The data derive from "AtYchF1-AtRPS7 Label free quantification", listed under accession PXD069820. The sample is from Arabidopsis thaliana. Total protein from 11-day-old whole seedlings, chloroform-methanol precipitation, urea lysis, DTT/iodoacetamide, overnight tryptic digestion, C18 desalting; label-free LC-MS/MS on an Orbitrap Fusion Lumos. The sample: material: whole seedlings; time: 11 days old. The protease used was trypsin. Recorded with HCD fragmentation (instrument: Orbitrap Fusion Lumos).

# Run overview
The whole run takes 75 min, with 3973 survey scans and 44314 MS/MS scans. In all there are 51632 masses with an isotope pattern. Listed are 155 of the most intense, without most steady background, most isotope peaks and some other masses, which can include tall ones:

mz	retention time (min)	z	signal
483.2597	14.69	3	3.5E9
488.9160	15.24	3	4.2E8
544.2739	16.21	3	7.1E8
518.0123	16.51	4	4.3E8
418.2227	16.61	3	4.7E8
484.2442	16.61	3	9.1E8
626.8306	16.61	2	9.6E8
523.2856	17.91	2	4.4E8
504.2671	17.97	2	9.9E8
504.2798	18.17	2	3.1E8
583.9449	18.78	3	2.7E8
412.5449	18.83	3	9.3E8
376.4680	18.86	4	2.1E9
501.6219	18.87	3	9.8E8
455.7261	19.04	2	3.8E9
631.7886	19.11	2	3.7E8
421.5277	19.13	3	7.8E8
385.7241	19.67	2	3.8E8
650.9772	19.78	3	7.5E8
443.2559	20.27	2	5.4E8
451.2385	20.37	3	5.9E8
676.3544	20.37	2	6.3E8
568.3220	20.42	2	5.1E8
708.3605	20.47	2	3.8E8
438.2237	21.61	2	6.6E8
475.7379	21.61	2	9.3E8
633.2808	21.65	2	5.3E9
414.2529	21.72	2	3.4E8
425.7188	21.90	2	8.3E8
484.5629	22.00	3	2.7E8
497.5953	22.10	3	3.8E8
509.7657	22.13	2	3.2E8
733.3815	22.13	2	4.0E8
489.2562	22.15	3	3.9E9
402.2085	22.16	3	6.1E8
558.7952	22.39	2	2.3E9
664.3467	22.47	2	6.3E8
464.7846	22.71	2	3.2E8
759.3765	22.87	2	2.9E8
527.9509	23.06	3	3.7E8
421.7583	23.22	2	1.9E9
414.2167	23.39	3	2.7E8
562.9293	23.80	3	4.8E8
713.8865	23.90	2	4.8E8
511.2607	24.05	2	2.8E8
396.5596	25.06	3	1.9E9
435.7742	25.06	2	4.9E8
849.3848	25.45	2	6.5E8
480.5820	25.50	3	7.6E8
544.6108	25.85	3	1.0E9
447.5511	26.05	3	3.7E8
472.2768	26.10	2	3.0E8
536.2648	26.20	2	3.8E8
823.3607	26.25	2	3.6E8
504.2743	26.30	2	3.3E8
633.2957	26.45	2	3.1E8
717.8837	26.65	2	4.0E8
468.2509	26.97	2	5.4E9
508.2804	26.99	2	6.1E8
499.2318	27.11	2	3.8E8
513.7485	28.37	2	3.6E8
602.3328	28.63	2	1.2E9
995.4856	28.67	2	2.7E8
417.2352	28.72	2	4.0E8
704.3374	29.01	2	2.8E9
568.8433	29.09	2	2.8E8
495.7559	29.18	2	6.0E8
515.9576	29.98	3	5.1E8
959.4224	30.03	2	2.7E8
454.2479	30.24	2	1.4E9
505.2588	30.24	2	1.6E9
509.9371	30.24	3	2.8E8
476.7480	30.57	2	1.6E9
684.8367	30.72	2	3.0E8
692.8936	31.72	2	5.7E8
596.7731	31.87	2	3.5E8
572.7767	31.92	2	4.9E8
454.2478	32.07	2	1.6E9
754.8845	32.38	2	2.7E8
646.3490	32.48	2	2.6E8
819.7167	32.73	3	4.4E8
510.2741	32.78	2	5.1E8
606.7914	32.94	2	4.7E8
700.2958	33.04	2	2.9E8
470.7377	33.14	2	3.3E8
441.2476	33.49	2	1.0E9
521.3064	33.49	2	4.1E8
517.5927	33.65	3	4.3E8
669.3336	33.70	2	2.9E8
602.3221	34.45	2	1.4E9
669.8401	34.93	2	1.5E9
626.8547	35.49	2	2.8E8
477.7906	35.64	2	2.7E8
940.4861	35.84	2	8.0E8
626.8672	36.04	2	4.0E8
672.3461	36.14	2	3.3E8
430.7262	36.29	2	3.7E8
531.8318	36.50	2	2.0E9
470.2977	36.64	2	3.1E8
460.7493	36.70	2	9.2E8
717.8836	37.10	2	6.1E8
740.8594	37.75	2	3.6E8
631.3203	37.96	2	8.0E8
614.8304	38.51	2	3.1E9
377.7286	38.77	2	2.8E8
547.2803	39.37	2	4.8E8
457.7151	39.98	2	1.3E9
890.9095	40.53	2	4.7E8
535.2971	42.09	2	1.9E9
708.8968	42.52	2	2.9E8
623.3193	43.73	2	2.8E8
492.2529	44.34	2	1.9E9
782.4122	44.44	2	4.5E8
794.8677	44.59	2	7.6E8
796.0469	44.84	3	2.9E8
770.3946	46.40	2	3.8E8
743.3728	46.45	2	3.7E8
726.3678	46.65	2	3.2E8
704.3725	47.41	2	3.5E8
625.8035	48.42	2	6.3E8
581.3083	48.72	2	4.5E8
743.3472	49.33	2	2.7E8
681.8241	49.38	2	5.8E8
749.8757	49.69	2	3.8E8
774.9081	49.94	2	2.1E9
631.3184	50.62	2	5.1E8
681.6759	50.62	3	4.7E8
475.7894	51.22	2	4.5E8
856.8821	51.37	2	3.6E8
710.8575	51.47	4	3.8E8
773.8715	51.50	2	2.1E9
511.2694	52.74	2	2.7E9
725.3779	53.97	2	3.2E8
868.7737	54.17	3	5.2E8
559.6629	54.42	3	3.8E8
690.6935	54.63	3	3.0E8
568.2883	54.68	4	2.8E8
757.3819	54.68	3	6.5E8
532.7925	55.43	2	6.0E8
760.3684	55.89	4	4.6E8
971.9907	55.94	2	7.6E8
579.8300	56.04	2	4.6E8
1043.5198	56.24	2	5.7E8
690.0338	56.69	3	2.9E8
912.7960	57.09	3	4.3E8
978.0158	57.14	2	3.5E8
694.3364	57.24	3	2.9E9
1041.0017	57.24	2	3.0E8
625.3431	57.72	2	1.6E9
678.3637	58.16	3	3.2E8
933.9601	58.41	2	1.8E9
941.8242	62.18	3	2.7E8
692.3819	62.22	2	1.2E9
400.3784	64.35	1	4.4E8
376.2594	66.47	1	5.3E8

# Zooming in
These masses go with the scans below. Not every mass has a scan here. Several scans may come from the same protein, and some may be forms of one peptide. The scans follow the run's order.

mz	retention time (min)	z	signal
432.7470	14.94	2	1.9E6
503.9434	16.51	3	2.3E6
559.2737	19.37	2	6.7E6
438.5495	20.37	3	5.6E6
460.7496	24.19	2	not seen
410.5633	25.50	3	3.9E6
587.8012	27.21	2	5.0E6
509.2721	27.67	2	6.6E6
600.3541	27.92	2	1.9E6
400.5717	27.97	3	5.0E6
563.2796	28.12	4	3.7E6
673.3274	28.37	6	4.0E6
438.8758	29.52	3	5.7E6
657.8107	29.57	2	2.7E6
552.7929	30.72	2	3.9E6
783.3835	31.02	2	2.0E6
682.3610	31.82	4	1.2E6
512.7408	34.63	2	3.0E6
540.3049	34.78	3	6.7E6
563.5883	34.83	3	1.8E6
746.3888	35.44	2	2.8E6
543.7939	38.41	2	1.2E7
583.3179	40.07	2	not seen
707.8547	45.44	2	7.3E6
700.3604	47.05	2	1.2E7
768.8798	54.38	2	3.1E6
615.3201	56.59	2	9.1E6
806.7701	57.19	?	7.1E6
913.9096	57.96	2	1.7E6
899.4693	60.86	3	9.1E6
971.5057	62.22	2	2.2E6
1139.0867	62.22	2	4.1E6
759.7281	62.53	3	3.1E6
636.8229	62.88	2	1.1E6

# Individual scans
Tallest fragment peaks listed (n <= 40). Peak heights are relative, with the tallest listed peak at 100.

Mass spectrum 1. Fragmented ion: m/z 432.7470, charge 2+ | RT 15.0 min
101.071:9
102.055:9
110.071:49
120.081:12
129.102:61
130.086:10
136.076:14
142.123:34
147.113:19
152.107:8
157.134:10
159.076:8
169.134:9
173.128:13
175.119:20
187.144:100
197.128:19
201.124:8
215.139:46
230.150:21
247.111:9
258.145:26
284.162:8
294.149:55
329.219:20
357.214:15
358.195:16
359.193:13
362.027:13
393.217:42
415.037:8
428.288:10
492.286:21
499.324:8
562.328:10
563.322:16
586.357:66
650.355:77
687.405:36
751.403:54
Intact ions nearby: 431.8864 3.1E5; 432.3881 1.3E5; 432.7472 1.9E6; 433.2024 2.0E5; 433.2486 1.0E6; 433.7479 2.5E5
Rank 1: ITSAVVM[+15.9949]K
Confidence in the match: 0.99
What each peak is: 129.102 [y1-H2O]; 130.086 [y1-NH3]; 147.113 [y1]; 159.076 [SA internal]; 187.144 [a2]; 197.128 [b2-H2O]; 215.139 [b2]; 230.150 [y2-CH4SO]; 247.111 [VM[+15.9949] internal]; 258.145 [SAV internal]; 284.162 [b3-H2O]; 294.149 [y2]; 329.219 [y3-CH4SO]; 357.214 [SAVV internal]; 359.193 [TSAV internal]; 393.217 [y3]; 428.288 [y4-CH4SO]; 492.286 [y4]; 499.324 [y5-CH4SO]; 563.322 [y5]; 586.357 [y6-CH4SO]; 650.355 [y6]; 687.405 [y7-CH4SO]; 751.403 [y7]

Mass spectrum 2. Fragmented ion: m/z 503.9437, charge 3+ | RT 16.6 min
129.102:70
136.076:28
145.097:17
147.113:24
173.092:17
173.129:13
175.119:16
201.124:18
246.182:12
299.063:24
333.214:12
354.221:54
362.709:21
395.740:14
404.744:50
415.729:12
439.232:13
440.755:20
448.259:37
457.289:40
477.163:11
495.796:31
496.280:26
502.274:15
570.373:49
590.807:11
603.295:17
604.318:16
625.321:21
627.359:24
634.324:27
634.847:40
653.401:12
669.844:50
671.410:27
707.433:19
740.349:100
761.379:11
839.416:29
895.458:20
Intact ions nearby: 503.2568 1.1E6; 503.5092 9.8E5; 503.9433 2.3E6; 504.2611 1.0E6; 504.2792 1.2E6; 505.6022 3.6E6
Rank 1: KKLEATVDEYSVK
Confidence in the match: 0.99
What each peak is: 129.102 [b2++]; 136.076 [Imm-Y]; 147.113 [y1]; 246.182 [y2]; 333.214 [y3]; 496.280 [y4]; 625.321 [y5]; 653.401 [b6-H2O]; 671.410 [b6]; 740.349 [y6]; 839.416 [y7]

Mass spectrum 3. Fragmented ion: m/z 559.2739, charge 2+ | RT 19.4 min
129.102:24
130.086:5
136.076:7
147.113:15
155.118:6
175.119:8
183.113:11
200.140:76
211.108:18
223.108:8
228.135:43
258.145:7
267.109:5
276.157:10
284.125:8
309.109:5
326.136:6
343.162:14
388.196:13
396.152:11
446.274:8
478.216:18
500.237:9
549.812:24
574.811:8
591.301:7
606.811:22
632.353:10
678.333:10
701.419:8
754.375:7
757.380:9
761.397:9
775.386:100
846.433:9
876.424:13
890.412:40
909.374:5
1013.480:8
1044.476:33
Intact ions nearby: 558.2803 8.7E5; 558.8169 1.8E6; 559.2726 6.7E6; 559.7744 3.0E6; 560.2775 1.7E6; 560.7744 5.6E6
Rank 1: NLDPSISDEK
Confidence in the match: 0.99
What each peak is: 129.102 [y1-H2O]; 130.086 [y1-NH3]; 147.113 [y1]; 200.140 [a2]; 211.108 [b2-NH3]; 228.135 [b2]; 258.145 [y2-H2O]; 276.157 [y2]; 326.136 [b3-NH3]; 343.162 [b3]; 388.196 [y7++]; 478.216 [y4]; 500.237 [PSISD internal]; 591.301 [y5]; 678.333 [y6]; 757.380 [y7-H2O]; 775.386 [y7]; 890.412 [y8]

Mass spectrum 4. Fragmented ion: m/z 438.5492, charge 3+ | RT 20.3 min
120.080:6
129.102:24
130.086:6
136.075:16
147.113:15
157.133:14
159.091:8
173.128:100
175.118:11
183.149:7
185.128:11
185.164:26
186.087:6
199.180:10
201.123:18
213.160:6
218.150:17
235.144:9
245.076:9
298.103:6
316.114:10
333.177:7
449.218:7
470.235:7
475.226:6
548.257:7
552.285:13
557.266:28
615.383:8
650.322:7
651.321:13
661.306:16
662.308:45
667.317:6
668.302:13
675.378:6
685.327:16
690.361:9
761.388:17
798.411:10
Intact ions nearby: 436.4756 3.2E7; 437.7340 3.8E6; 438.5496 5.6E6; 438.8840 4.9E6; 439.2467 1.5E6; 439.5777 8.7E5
Rank 1: SLEDALQSHDAK
Confidence in the match: 0.99
What each peak is: 129.102 [y1-H2O]; 130.086 [y1-NH3]; 147.113 [y1]; 157.133 [AL-CO internal]; 173.128 [a2]; 185.128 [AL internal]; 201.123 [b2]; 218.150 [y2]; 245.076 [ED internal]; 298.103 [EDA-H2O internal]; 316.114 [EDA internal]; 333.177 [y3]; 470.235 [y4]; 548.257 [y10-H2O++]; 557.266 [y5]; 667.317 [y6-H2O]; 668.302 [y6-NH3]; 685.327 [y6]; 798.411 [y7]

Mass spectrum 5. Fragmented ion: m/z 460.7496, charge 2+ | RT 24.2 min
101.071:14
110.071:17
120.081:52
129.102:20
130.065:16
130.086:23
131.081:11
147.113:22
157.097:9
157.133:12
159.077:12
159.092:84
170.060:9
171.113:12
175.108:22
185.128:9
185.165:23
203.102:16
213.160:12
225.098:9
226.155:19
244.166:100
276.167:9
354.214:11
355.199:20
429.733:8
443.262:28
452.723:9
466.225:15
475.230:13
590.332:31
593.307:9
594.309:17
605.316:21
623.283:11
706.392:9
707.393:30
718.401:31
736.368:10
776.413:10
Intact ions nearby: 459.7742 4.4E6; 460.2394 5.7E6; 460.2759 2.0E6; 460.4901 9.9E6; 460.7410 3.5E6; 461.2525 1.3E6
Rank 1: TTIEDLTK
Confidence in the match: 0.90
What each peak is: 129.102 [y1-H2O]; 130.086 [y1-NH3]; 147.113 [y1]; 175.108 [a2]; 203.102 [b2]; 605.316 [y5]; 718.401 [y6]

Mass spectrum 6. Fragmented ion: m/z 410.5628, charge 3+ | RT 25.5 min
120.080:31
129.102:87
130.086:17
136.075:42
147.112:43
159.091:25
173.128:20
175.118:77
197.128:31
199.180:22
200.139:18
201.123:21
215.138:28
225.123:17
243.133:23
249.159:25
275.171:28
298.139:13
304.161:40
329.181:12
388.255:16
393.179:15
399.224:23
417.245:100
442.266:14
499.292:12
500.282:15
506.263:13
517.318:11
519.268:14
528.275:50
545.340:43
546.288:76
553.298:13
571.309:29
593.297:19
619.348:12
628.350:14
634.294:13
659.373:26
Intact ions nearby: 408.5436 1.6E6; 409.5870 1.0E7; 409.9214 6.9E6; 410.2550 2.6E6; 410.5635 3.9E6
Rank 1: AKELELELER
Confidence in the match: 0.99
What each peak is: 175.118 [y1]; 200.139 [b2]; 304.161 [y2]; 329.181 [b3]; 417.245 [y3]; 442.266 [b4]; 528.275 [y4-H2O]; 546.288 [y4]; 553.298 [b5-H2O]; 571.309 [b5]; 659.373 [y5]

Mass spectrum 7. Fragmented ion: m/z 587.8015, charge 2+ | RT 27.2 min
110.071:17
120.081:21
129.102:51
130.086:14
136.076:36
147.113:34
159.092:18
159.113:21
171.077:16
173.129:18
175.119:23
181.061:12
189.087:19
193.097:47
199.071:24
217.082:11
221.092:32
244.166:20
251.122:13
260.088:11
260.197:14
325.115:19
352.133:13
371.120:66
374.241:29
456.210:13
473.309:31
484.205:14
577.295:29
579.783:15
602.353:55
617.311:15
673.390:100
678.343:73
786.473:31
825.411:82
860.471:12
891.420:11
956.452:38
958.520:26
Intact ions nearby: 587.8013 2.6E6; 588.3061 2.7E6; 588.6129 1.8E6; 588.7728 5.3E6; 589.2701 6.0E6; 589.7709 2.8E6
Rank 1: ESGDLAEVNLK
Confidence in the match: 0.99
What each peak is: 129.102 [y1-H2O]; 130.086 [y1-NH3]; 147.113 [y1]; 189.087 [a2]; 199.071 [b2-H2O]; 217.082 [b2]; 260.088 [SGD internal]; 260.197 [y2]; 371.120 [b4-H2O]; 374.241 [y3]; 473.309 [y4]; 484.205 [b5-H2O]; 602.353 [y5]; 673.390 [y6]; 786.473 [y7]; 958.520 [y9]
Further peaks fit a co-eluting peptide: GYMFTTTAER (2+), giving 175.119 [y1]; 221.092 [b2]; 352.133 [b3]; 577.295 [y5]; 678.343 [y6]; 825.411 [y7]; 956.452 [y8]

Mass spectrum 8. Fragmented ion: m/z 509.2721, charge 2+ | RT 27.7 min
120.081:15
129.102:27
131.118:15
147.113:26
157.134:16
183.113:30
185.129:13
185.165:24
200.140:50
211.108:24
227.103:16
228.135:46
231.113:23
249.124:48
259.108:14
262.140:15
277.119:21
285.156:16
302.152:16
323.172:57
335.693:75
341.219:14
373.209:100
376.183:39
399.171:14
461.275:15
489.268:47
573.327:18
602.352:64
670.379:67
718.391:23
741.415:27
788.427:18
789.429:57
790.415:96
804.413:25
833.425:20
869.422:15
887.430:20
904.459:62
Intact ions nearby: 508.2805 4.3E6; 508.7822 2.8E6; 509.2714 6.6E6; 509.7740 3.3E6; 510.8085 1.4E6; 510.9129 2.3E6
Rank 1: LNGMLLNDK
Confidence in the match: 0.99
What each peak is: 129.102 [y1-H2O]; 147.113 [y1]; 200.140 [a2]; 211.108 [b2-NH3]; 228.135 [b2]; 262.140 [y2]; 285.156 [b3]; 302.152 [GML internal]; 341.219 [LLN internal]; 376.183 [y3]; 399.171 [b4-NH3]; 489.268 [y4]; 602.352 [y5]; 790.415 [y7]; 887.430 [y8-NH3]; 904.459 [y8]

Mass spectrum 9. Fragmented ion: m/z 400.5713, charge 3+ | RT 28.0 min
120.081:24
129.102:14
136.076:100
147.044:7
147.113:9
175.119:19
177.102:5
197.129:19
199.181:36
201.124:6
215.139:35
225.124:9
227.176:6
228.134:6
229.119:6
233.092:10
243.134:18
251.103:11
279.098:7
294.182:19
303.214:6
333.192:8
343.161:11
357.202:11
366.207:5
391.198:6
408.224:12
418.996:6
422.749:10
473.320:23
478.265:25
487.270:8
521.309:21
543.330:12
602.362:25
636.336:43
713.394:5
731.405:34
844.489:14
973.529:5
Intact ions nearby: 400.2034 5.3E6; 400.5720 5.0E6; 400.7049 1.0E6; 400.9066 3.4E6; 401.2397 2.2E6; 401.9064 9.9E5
Rank 1: LIELEEGLKR
Confidence in the match: 0.99
What each peak is: 175.119 [y1]; 199.181 [a2]; 227.176 [b2]; 303.214 [y2]; 357.202 [y6-H2O++]; 366.207 [y6++]; 422.749 [y7++]; 473.320 [y4]; 478.265 [y8-H2O++]; 487.270 [y8++]; 602.362 [y5]; 713.394 [y6-H2O]; 731.405 [y6]; 844.489 [y7]; 973.529 [y8]

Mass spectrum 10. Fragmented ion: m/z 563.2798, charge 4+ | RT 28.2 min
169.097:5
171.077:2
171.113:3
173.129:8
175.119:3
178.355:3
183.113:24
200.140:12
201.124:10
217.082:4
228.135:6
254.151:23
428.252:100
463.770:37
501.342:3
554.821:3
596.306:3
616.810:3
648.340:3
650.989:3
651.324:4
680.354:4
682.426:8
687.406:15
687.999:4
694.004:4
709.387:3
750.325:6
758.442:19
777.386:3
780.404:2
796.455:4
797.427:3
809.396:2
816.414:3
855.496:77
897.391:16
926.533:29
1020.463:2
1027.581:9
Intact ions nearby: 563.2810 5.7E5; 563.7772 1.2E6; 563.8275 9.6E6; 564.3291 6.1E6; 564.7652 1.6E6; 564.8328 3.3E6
Rank 1: AVESLNGHKFDDKEWYVGR
Confidence in the match: 0.90
What each peak is: 171.113 [b2]; 175.119 [y1]; 596.306 [b6-H2O]; 650.989 [y16+++]; 651.324 [y16+++ iso1]; 680.354 [y5]; 694.004 [y17+++]; 809.396 [y6]
Further peaks fit a co-eluting peptide: VTAPAGELQLK (2+), giving 201.124 [b2]; 501.342 [y4]; 687.406 [y6]; 758.442 [y7]; 855.496 [y8]; 926.533 [y9]; 1027.581 [y10]

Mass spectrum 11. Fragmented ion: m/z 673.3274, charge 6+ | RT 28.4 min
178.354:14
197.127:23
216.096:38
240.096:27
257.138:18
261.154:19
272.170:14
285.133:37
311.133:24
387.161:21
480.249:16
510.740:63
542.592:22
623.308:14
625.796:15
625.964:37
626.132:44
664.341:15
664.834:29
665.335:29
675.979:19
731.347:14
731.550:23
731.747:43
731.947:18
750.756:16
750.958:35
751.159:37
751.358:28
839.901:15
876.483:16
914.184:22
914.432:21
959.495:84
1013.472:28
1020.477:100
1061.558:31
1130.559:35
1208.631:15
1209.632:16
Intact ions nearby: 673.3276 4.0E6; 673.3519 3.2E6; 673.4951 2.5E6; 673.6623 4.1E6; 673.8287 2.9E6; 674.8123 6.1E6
Rank 1: LTAPPAEPAARPEASAHENVPNSSHVDVEDDGHSIYVR
Confidence in the match: 0.60
Other candidates: none of these (0.40)
What each peak is: 197.127 [b2-H2O]; 625.796 [y35^6]; 625.964 [y35^6 iso1]; 626.132 [y35^6 iso2]; 675.979 [y18+++]; 1013.472 [y18++]

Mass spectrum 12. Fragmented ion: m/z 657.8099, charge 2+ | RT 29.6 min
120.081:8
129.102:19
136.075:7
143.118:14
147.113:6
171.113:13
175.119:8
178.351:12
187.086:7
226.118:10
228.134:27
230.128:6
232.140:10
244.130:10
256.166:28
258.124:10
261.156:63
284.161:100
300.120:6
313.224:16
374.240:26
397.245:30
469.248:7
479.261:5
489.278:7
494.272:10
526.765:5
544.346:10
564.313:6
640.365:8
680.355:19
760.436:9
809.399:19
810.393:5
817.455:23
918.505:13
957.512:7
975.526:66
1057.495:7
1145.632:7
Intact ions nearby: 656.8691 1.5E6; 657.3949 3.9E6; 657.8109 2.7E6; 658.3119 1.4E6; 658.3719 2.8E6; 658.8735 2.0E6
Compared with scan 10, this peptide measures about 935.48 Da lighter. The peaks in common include that scan's y1, y5 and y6.
Rank 1: FDDKEWYVGR
Confidence in the match: 0.90
What each peak is: 120.081 [Imm-F]; 136.075 [Imm-Y]; 175.119 [y1]; 232.140 [y2]; 469.248 [y7++]; 494.272 [y4]; 526.765 [y8++]; 680.355 [y5]; 809.399 [y6]

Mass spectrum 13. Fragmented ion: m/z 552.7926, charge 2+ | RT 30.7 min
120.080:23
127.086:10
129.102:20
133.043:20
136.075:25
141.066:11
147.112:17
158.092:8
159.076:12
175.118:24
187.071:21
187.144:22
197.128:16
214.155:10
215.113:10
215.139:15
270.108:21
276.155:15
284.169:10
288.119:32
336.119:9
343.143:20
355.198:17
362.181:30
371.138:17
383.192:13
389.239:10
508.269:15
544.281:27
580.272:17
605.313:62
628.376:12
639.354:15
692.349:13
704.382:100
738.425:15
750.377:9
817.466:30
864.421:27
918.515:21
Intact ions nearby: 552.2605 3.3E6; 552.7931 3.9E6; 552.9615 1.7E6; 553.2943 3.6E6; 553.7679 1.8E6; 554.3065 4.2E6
Rank 1: ADTLVSEIEK
Confidence in the match: 0.99
What each peak is: 129.102 [y1-H2O]; 147.112 [y1]; 159.076 [a2]; 187.071 [b2]; 187.144 [TL-CO internal]; 197.128 [TL-H2O internal]; 215.139 [TL internal]; 270.108 [b3-H2O]; 276.155 [y2]; 288.119 [b3]; 383.192 [b4-H2O]; 389.239 [y3]; 508.269 [y9-H2O++]; 544.281 [prec-NH3++]; 605.313 [y5]; 704.382 [y6]; 817.466 [y7]; 918.515 [y8]

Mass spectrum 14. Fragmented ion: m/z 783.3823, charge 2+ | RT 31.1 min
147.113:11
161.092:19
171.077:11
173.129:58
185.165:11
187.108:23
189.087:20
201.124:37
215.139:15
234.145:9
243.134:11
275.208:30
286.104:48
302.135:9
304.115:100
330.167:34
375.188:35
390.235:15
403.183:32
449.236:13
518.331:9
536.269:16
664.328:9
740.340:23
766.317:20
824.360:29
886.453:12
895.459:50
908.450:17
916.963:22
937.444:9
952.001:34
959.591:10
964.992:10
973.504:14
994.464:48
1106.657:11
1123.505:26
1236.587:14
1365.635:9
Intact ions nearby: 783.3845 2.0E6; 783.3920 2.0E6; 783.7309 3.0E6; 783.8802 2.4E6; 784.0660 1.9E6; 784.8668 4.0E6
Rank 1: SIELEGLC[+57.0215]QSSQSK
Confidence in the match: 0.99
What each peak is: 147.113 [y1]; 173.129 [a2]; 201.124 [b2]; 234.145 [y2]; 330.167 [b3]; 449.236 [y4]; 536.269 [y5]; 664.328 [y6]; 824.360 [y7]; 937.444 [y8]; 994.464 [y9]; 1123.505 [y10]; 1236.587 [y11]; 1365.635 [y12]

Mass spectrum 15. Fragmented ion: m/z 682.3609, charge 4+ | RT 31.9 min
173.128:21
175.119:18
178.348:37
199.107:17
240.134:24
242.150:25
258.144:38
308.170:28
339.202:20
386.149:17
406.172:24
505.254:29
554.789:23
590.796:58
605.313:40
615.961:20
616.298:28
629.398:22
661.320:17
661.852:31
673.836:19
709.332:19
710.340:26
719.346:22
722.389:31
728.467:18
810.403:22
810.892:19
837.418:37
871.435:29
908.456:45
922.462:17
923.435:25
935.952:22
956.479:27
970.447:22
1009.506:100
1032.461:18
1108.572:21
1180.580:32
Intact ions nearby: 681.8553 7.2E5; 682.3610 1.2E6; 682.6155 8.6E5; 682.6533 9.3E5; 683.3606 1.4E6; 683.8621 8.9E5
Rank 1: LQEHEHIAGERDVLNEQVLQLQK
Confidence in the match: 0.60
Other candidates: none of these (0.40)
What each peak is: 242.150 [b2]; 258.144 [y2-NH3]; 629.398 [y5]; 728.467 [y6]; 871.435 [b15++]; 935.952 [b16++]

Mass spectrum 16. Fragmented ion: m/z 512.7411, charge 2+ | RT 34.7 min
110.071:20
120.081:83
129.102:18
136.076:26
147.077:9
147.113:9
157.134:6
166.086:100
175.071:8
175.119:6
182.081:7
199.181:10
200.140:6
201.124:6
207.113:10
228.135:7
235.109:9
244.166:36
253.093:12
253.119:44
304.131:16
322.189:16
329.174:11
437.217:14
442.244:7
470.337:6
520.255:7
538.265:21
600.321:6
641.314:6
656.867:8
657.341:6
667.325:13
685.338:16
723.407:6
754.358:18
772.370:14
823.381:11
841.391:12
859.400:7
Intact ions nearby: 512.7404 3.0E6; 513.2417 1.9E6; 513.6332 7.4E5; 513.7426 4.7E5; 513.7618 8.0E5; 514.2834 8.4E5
Rank 1: ALHDTFSSF
Confidence in the match: 0.99
What each peak is: 110.071 [Imm-H]; 120.081 [Imm-F]; 147.077 [SS-CO internal]; 157.134 [a2]; 166.086 [y1]; 175.071 [SS internal]; 235.109 [y2-H2O]; 253.093 [HD internal]; 253.119 [y2]; 322.189 [b3]; 437.217 [b4]; 520.255 [b5-H2O]; 538.265 [b5]; 657.341 [a6]; 667.325 [b6-H2O]; 685.338 [b6]; 754.358 [b7-H2O]; 772.370 [b7]; 841.391 [b8-H2O]; 859.400 [b8]

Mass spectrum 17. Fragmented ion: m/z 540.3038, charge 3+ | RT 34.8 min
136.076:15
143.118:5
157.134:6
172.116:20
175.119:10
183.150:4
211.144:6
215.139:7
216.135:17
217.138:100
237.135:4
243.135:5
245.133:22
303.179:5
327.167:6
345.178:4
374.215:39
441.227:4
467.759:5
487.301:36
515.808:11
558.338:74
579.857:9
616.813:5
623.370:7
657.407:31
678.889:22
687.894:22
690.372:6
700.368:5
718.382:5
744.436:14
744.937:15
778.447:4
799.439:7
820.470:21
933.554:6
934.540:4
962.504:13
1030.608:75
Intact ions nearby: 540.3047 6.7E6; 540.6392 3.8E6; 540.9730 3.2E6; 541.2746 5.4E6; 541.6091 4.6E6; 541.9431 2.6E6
Rank 1: MIESKPLYVAIAQR
Confidence in the match: 0.99
What each peak is: 136.076 [Imm-Y]; 175.119 [y1]; 183.150 [PL-CO internal]; 211.144 [PL internal]; 215.139 [IE-CO internal]; 216.135 [SK internal]; 217.138 [a2]; 243.135 [IE internal]; 245.133 [b2]; 303.179 [y2]; 327.167 [ESK-H2O internal]; 345.178 [ESK internal]; 374.215 [y3]; 487.301 [y4]; 515.808 [y9++]; 558.338 [y5]; 579.857 [y10++]; 623.370 [y11++]; 657.407 [y6]; 678.889 [y12-H2O++]; 687.894 [y12++]; 744.436 [y13++]; 744.937 [y13++ iso1]; 799.439 [b7]; 820.470 [y7]; 933.554 [y8]; 962.504 [b8]; 1030.608 [y9]

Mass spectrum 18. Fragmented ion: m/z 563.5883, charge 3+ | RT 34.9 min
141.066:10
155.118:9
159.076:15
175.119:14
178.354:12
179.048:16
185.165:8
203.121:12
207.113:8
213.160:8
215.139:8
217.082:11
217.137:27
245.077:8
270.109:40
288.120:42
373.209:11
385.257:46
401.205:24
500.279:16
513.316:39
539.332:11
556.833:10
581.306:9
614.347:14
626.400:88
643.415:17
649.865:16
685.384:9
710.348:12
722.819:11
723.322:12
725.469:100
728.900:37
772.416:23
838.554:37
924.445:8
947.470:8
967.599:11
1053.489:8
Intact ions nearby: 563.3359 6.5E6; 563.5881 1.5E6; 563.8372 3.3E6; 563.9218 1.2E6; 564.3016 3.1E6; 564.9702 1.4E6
Rank 1: MLDEFEDVEYDRK
Confidence in the match: 0.90
What each peak is: 217.137 [a2]; 581.306 [y4]; 710.348 [y5]; 722.819 [y11++]; 723.322 [y11++ iso1]; 924.445 [y7]; 1053.489 [y8]
Further peaks fit a co-eluting peptide: ASEIVLQPIR (2+), giving 159.076 [b2]; 175.119 [y1]; 288.120 [b3]; 385.257 [y3]; 401.205 [b4]; 513.316 [y4]; 626.400 [y5]; 725.469 [y6]; 838.554 [y7]; 967.599 [y8]

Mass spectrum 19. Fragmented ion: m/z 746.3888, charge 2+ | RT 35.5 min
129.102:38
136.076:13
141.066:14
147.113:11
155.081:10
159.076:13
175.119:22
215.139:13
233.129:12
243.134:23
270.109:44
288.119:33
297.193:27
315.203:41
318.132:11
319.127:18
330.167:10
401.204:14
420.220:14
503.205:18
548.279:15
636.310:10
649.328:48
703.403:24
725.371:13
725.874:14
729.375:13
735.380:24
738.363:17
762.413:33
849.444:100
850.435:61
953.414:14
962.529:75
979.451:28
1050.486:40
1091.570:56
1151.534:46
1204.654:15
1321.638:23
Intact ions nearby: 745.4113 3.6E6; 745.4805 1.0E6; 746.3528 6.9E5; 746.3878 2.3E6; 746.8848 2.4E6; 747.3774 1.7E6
Rank 1: ASELELSLTQSSAR
Confidence in the match: 0.99
What each peak is: 141.066 [b2-H2O]; 159.076 [b2]; 175.119 [y1]; 215.139 [LT internal]; 243.134 [EL internal]; 270.109 [b3-H2O]; 288.119 [b3]; 330.167 [SEL internal]; 401.204 [b4]; 420.220 [y4]; 548.279 [y5]; 649.328 [y6]; 762.413 [y7]; 849.444 [y8]; 962.529 [y9]; 1091.570 [y10]; 1204.654 [y11]

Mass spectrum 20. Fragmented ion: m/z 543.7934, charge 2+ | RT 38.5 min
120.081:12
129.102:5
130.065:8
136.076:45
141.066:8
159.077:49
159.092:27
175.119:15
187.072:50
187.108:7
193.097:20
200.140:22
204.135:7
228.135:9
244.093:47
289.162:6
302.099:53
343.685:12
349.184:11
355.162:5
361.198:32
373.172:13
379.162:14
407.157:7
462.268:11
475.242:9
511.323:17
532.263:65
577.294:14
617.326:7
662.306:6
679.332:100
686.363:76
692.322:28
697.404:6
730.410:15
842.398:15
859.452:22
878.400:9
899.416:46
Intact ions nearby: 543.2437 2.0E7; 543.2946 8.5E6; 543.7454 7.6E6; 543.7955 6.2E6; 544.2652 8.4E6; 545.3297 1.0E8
Rank 1: NLELEDVVR
Confidence in the match: 0.90
What each peak is: 175.119 [y1]; 200.140 [a2]; 228.135 [b2]; 617.326 [y5]; 730.410 [y6]; 859.452 [y7]
Further peaks fit a co-eluting peptide: DAGYFGWNR (2+), giving 187.072 [b2]; 244.093 [b3]; 289.162 [y2]; 407.157 [b4]; 475.242 [y3]; 532.263 [y4]; 679.332 [y5]; 842.398 [y6]; 899.416 [y7]

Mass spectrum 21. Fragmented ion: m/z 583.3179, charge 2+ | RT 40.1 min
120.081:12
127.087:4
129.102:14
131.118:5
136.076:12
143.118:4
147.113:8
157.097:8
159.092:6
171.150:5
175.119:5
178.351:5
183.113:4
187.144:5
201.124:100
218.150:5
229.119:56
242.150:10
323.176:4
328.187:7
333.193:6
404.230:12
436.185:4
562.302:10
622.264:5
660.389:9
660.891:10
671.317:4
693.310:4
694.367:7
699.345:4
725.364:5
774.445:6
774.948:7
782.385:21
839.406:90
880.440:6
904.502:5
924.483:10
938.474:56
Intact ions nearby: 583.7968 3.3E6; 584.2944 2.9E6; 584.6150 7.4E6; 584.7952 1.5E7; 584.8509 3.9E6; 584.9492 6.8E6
Rank 1: LQVETYVWK
Confidence in the match: 0.90
What each peak is: 129.102 [y1-H2O]; 136.076 [Imm-Y]; 147.113 [y1]; 159.092 [Imm-W]; 242.150 [b2]; 333.193 [y2]; 924.483 [y7]
Further peaks fit a co-eluting peptide: DIVGGYSAWAK (2+), giving 218.150 [y2]; 229.119 [b2]; 328.187 [b3]; 404.230 [y3]; 562.302 [y5]; 725.364 [y6]; 782.385 [y7]; 839.406 [y8]; 938.474 [y9]

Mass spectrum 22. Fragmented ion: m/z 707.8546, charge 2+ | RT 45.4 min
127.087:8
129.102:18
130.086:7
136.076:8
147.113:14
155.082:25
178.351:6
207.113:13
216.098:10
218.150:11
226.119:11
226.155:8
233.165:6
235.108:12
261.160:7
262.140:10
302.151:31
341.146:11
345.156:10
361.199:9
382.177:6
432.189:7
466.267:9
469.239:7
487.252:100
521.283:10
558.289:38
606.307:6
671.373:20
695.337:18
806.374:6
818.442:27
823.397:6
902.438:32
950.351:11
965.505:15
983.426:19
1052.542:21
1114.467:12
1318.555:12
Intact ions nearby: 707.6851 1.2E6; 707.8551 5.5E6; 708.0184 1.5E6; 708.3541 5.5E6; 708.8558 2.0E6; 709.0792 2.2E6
Rank 1: FSQSFFLAPQDK
Confidence in the match: 0.99
What each peak is: 129.102 [y1-H2O]; 130.086 [y1-NH3]; 147.113 [y1]; 207.113 [a2]; 216.098 [SQ internal]; 226.119 [PQ internal]; 233.165 [FL-CO internal]; 235.108 [b2]; 261.160 [FL internal]; 262.140 [y2]; 341.146 [PQD internal]; 345.156 [b3-H2O]; 382.177 [SFF internal]; 432.189 [b4-H2O]; 469.239 [y4-H2O]; 487.252 [y4]; 558.289 [y5]; 671.373 [y6]; 818.442 [y7]; 965.505 [y8]; 1052.542 [y9]

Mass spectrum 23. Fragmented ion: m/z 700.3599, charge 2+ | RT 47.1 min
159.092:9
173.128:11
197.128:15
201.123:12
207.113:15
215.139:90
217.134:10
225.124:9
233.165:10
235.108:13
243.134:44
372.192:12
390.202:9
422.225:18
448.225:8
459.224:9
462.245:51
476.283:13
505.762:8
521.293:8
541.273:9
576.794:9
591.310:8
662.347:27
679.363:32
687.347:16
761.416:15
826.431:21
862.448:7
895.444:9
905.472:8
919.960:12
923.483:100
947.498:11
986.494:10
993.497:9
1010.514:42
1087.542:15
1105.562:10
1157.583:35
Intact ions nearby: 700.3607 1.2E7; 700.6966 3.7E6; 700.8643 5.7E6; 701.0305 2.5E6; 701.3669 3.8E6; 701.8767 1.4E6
Rank 1: EIFSPFGTVTSSK
Confidence in the match: 0.99
What each peak is: 173.128 [TV-CO internal]; 201.123 [TV internal]; 207.113 [FS-CO internal]; 215.139 [a2]; 225.124 [b2-H2O]; 235.108 [FS internal]; 243.134 [b2]; 372.192 [b3-H2O]; 390.202 [b3]; 422.225 [y4]; 459.224 [b4-H2O]; 462.245 [y9++]; 505.762 [y10++]; 521.293 [y5]; 679.363 [y7]; 826.431 [y8]; 905.472 [y9-H2O]; 923.483 [y9]; 993.497 [y10-NH3]; 1010.514 [y10]; 1157.583 [y11]

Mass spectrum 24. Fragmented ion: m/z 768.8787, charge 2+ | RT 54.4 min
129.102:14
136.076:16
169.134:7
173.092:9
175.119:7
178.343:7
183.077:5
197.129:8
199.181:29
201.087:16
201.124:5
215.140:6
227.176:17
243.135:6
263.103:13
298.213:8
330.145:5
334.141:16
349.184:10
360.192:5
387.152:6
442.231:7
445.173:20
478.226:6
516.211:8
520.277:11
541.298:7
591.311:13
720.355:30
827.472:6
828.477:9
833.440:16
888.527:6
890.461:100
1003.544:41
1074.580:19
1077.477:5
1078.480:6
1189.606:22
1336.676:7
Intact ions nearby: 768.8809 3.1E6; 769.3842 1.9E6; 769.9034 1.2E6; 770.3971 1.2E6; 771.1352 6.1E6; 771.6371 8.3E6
Rank 1: EAFDALGIELESSR
Confidence in the match: 0.99
What each peak is: 173.092 [a2]; 175.119 [y1]; 183.077 [b2-H2O]; 201.087 [b2]; 215.140 [IE-CO internal]; 243.135 [IE internal]; 263.103 [FD internal]; 330.145 [b3-H2O]; 334.141 [AFD internal]; 349.184 [y3]; 445.173 [b4-H2O]; 478.226 [y4]; 516.211 [b5-H2O]; 591.311 [y5]; 720.355 [y6]; 833.440 [y7]; 890.461 [y8]; 1003.544 [y9]; 1074.580 [y10]; 1189.606 [y11]; 1336.676 [y12]

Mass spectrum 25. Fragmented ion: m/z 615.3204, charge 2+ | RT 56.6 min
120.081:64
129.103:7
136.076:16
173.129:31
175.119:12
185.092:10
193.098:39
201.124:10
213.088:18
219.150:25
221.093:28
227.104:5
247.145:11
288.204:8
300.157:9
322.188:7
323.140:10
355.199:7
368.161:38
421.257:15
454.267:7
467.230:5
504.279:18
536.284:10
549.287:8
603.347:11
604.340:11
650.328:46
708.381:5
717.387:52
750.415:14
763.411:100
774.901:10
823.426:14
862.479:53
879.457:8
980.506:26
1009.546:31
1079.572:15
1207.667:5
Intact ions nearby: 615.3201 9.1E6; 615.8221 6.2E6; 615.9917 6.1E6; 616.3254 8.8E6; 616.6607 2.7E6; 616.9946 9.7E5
Rank 1: GYFVLNDVFR
Confidence in the match: 0.99
What each peak is: 120.081 [Imm-F]; 136.076 [Imm-Y]; 175.119 [y1]; 193.098 [a2]; 219.150 [FV-CO internal]; 221.093 [b2]; 247.145 [FV internal]; 322.188 [y2]; 368.161 [b3]; 421.257 [y3]; 467.230 [b4]; 536.284 [y4]; 650.328 [y5]; 763.411 [y6]; 862.479 [y7]; 1009.546 [y8]
Further peaks fit a co-eluting peptide: SLPDPEKVTEFVSELR (3+), giving 201.124 [b2]; 288.204 [y2]; 504.279 [y4]; 603.347 [y5]; 750.415 [y6]; 879.457 [y7]; 980.506 [y8]; 1079.572 [y9]; 1207.667 [y10]

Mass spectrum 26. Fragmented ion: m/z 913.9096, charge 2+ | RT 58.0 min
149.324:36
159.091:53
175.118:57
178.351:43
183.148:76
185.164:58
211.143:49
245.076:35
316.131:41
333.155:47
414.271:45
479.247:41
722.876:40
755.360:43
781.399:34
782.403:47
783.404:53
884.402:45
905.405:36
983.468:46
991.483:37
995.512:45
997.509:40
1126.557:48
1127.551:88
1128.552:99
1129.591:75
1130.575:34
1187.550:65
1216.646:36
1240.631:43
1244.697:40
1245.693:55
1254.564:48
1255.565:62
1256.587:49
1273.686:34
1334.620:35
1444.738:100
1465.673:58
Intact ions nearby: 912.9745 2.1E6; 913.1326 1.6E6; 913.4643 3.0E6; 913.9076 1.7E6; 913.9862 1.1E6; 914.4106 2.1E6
Rank 1: QGFC[+57.0215]FGFVEFETSSGK
Confidence in the match: 0.90
What each peak is: 316.131 [b3-NH3]; 333.155 [b3]; 479.247 [y5]; 755.360 [y7]; 884.402 [y8]; 905.405 [prec-NH3++]; 983.468 [y9]; 1187.550 [y11]; 1334.620 [y12]

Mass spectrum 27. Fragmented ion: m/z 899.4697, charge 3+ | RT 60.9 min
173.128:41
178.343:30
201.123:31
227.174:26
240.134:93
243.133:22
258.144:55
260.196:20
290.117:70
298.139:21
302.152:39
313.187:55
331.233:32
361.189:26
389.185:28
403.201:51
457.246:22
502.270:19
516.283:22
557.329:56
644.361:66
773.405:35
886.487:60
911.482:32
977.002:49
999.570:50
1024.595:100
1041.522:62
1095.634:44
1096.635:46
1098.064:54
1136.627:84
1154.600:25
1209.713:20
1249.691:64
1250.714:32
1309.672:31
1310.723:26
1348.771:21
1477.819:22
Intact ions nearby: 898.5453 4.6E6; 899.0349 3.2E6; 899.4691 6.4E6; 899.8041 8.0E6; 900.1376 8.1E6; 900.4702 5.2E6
Rank 1: VTGMLLEMDQTEVLHLLESPEALK
Confidence in the match: 0.99
What each peak is: 173.128 [a2]; 201.123 [b2]; 227.174 [LL internal]; 240.134 [b3-H2O]; 243.133 [LE internal]; 258.144 [b3]; 260.196 [y2]; 290.117 [TGM internal]; 298.139 [PEA internal]; 302.152 [GML internal]; 331.233 [y3]; 361.189 [a4]; 389.185 [b4]; 403.201 [TGML internal]; 502.270 [b5]; 557.329 [y5]; 644.361 [y6]; 773.405 [y7]; 886.487 [y8]; 911.482 [y16++]; 977.002 [y17++]; 999.570 [y9]; 1041.522 [y18++]; 1098.064 [y19++]; 1136.627 [y10]; 1154.600 [y20++]; 1348.771 [y12]; 1477.819 [y13]

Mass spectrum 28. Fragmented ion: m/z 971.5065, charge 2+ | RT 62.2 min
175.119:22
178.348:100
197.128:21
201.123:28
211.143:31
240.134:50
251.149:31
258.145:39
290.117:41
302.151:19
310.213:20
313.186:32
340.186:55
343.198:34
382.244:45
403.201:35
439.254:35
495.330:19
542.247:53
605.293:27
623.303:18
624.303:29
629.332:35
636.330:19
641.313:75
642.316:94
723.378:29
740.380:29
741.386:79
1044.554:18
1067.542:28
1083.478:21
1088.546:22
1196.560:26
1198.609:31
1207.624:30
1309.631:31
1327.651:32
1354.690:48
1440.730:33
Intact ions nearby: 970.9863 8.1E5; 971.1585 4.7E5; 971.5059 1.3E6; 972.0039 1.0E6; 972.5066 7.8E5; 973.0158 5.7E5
Compared with scan 27, the neutral mass is about 754.39 Da lighter. The peaks in common include that scan's b2 and b3. Moved by the same mass: that scan's y10 to 382.244 (y3 here).
Rank 1: VTGMLLEMDQTEVLHLL
Confidence in the match: 0.90
What each peak is: 201.123 [b2]; 240.134 [b3-H2O]; 258.145 [b3]; 290.117 [TGM internal]; 302.151 [GML internal]; 382.244 [y3]; 403.201 [TGML internal]; 495.330 [y4]; 1198.609 [y10]; 1309.631 [y11-H2O]; 1327.651 [y11]; 1440.730 [y12]

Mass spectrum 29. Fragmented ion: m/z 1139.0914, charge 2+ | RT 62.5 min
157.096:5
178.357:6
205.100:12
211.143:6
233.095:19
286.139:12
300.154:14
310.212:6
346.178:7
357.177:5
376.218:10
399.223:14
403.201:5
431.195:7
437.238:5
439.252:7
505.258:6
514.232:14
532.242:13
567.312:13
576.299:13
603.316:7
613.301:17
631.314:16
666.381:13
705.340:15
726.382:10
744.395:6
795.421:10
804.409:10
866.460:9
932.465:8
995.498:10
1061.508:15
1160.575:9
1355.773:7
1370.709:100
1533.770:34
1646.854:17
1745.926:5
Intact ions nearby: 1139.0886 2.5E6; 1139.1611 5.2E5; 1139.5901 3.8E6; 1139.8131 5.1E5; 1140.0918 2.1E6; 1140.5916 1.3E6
Rank 1: TMLGEVLYPLVEQVEAESAAK
Confidence in the match: 0.99
What each peak is: 205.100 [a2]; 211.143 [PL internal]; 233.095 [b2]; 286.139 [GEV internal]; 300.154 [LGE internal]; 310.212 [PLV internal]; 346.178 [b3]; 357.177 [VEQ internal]; 376.218 [y4]; 399.223 [LGEV internal]; 403.201 [b4]; 431.195 [MLGE internal]; 439.252 [PLVE internal]; 505.258 [y5]; 514.232 [b5-H2O]; 532.242 [b5]; 567.312 [PLVEQ internal]; 576.299 [y6]; 603.316 [a6]; 613.301 [b6-H2O]; 631.314 [b6]; 666.381 [PLVEQV internal]; 705.340 [y7]; 726.382 [b7-H2O]; 744.395 [b7]; 804.409 [y8]; 932.465 [y9]; 1061.508 [y10]; 1160.575 [y11]; 1370.709 [y13]; 1533.770 [y14]; 1646.854 [y15]; 1745.926 [y16]

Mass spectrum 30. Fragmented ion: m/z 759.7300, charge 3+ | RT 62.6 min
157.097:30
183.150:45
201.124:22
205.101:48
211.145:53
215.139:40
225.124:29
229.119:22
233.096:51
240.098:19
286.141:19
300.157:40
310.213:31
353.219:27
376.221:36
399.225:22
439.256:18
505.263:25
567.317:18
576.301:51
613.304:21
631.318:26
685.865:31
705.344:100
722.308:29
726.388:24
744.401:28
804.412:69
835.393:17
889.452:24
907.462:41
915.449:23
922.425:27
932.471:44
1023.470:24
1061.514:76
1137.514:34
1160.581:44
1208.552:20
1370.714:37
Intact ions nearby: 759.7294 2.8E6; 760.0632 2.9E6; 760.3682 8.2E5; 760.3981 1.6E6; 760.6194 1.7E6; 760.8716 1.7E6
The same neutral mass as scan 29, in a different charge state and at about the same time. Recurring here: that scan's y5, y6, y7, y8, y9, y10, y11 and y13.
Rank 1: TMLGEVLYPLVEQVEAESAAK
Confidence in the match: 0.99
What each peak is: 183.150 [PL-CO internal]; 201.124 [y2-NH3]; 205.101 [a2]; 211.145 [PL internal]; 229.119 [EV internal]; 233.096 [b2]; 286.141 [GEV internal]; 310.213 [PLV internal]; 376.221 [y4]; 439.256 [PLVE internal]; 505.263 [y5]; 567.317 [PLVEQ internal]; 576.301 [y6]; 613.304 [b6-H2O]; 631.318 [b6]; 685.865 [y13++]; 705.344 [y7]; 726.388 [b7-H2O]; 744.401 [b7]; 804.412 [y8]; 889.452 [b8-H2O]; 907.462 [b8]; 915.449 [y9-NH3]; 932.471 [y9]; 1061.514 [y10]; 1160.581 [y11]; 1370.714 [y13]
Further peaks fit a co-eluting peptide: ELGVPIVMHDYLTGGFTANTSLSHYC[+57.0215]R (4+), giving 300.157 [b3]; 399.225 [b4]; 722.308 [y5]; 835.393 [y6]; 922.425 [y7]; 1023.470 [y8]; 1137.514 [y9]; 1208.552 [y10]

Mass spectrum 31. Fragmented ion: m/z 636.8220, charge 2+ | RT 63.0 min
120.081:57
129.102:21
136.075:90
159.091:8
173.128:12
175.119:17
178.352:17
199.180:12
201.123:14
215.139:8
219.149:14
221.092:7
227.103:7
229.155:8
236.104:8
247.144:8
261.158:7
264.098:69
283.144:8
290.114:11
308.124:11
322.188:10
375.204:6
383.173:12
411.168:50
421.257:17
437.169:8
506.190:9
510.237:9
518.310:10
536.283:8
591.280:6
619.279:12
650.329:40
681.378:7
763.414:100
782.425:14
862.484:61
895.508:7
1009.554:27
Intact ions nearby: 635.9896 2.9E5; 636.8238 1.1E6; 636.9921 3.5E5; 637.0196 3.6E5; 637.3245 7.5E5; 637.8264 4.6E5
Against scan 25, the neutral mass is about 43.00 Da heavier. The peaks in common include that scan's y1, y2, y3, y4, y5, y6, y7 and y8. Moved by the same mass: scan 25's b2 to 264.098, b3 to 411.168, b4 to 510.237.
Rank 1: [+43.0058]-GYFVLNDVFR
Confidence in the match: 0.85
Other candidates: none of these (0.15)
What each peak is: 120.081 [Imm-F]; 136.075 [Imm-Y]; 175.119 [y1]; 219.149 [FV-CO internal]; 236.104 [a2]; 247.144 [FV internal]; 264.098 [b2]; 322.188 [y2]; 383.173 [a3]; 411.168 [b3]; 421.257 [y3]; 510.237 [b4]; 536.283 [y4]; 650.329 [y5]; 763.414 [y6]; 862.484 [y7]; 1009.554 [y8]

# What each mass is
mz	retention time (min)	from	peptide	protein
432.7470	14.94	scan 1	ITSAVVM[+15.9949]K	PAB2 (or a close relative)
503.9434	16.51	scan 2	KKLEATVDEYSVK	WIT1/2 N-terminal helical bundle domain-containing protein (A0A178VW20)
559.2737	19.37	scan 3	NLDPSISDEK	PAB2
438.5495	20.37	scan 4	SLEDALQSHDAK	WIT1/2 N-terminal helical bundle domain-containing protein (A0A178VW20)
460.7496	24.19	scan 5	TTIEDLTK	WIT1/2 N-terminal helical bundle domain-containing protein (A0A178VW20)
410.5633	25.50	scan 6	AKELELELER	WIT1/2 N-terminal helical bundle domain-containing protein (A0A178VW20)
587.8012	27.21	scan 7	ESGDLAEVNLK	WIT1/2 N-terminal helical bundle domain-containing protein (A0A178VW20)
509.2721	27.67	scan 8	LNGMLLNDK	PAB2 (or a close relative)
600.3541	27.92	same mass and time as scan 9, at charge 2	LIELEEGLKR	WIT1/2 N-terminal helical bundle domain-containing protein (A0A178VW20)
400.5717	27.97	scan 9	LIELEEGLKR	WIT1/2 N-terminal helical bundle domain-containing protein (A0A178VW20)
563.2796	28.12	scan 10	AVESLNGHKFDDKEWYVGR	PAB2
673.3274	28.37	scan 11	LTAPPAEPAARPEASAHENVPNSSHVDVEDDGHSIYVR (uncertain)	NTF2, if the peptide is right
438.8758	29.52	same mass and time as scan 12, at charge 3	FDDKEWYVGR	PAB2
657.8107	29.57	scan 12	FDDKEWYVGR	PAB2
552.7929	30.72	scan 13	ADTLVSEIEK	WIT1/2 N-terminal helical bundle domain-containing protein (A0A178VW20)
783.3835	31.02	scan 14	SIELEGLC[+57.0215]QSSQSK	WIT1/2 N-terminal helical bundle domain-containing protein (A0A178VW20)
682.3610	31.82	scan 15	LQEHEHIAGERDVLNEQVLQLQK (uncertain)	WIT1/2 N-terminal helical bundle domain-containing protein (A0A178VW20), if the peptide is right
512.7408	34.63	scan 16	ALHDTFSSF	PAB2
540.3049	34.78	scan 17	MIESKPLYVAIAQR	PAB2
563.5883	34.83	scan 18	MLDEFEDVEYDRK	Proteasome subunit beta type-6 (A0A7G2F214)
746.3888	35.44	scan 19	ASELELSLTQSSAR	WIT1/2 N-terminal helical bundle domain-containing protein (A0A178VW20)
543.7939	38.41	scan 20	NLELEDVVR	WIT1/2 N-terminal helical bundle domain-containing protein (A0A178VW20)
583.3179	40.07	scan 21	LQVETYVWK	Proteasome subunit beta type-6 (A0A7G2F214)
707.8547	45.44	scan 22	FSQSFFLAPQDK	NTF2
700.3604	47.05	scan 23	EIFSPFGTVTSSK	PAB2
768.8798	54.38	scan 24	EAFDALGIELESSR	WIT1/2 N-terminal helical bundle domain-containing protein (A0A178VW20)
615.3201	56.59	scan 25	GYFVLNDVFR	NTF2
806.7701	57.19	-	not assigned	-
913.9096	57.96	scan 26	QGFC[+57.0215]FGFVEFETSSGK	NTF2
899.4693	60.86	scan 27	VTGMLLEMDQTEVLHLLESPEALK	PAB2 (or a close relative)
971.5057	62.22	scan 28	VTGMLLEMDQTEVLHLL	PAB2 (or a close relative)
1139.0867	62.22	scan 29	TMLGEVLYPLVEQVEAESAAK	PAB2
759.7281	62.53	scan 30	TMLGEVLYPLVEQVEAESAAK	PAB2
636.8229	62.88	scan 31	[+43.0058]-GYFVLNDVFR	NTF2

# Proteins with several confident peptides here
- Scans 1, 3, 8, 10, 12, 16, 17, 23, 27, 28, 29 and 30: 11 peptides of Polyadenylate-binding protein 2 (PAB2, P42731). These scans cover residues 139-147, 184-192, 241-248, 271-289, 324-333, 336-348, 382-395 and 557-601 of its 629 residues. 4 of the peptides could also come from a close relative.
- Scans 2, 4, 5, 6, 7, 9, 13, 14, 19, 20 and 24: 11 peptides of WIT1/2 N-terminal helical bundle domain-containing protein (AXX17_At2g28560, A0A178VW20). These scans cover residues 95-104, 164-175, 184-197, 200-209, 475-483, 566-579, 608-621, 714-726, 1003-1013, 1051-1058 and 1110-1119 of its 1333 residues. Scan 15 may belong here too.
- Scans 18 and 21: 2 peptides of Proteasome subunit beta type-6 (AT9943_LOCUS17201, A0A7G2F214). These scans cover residues 294-306 and 319-327 of its 390 residues.
- Scans 22, 25, 26 and 31: 3 peptides of Nuclear transport factor 2 (NTF2, Q9FME2). These scans cover residues 109-130 and 332-347 of its 460 residues. Scan 11 may belong here too.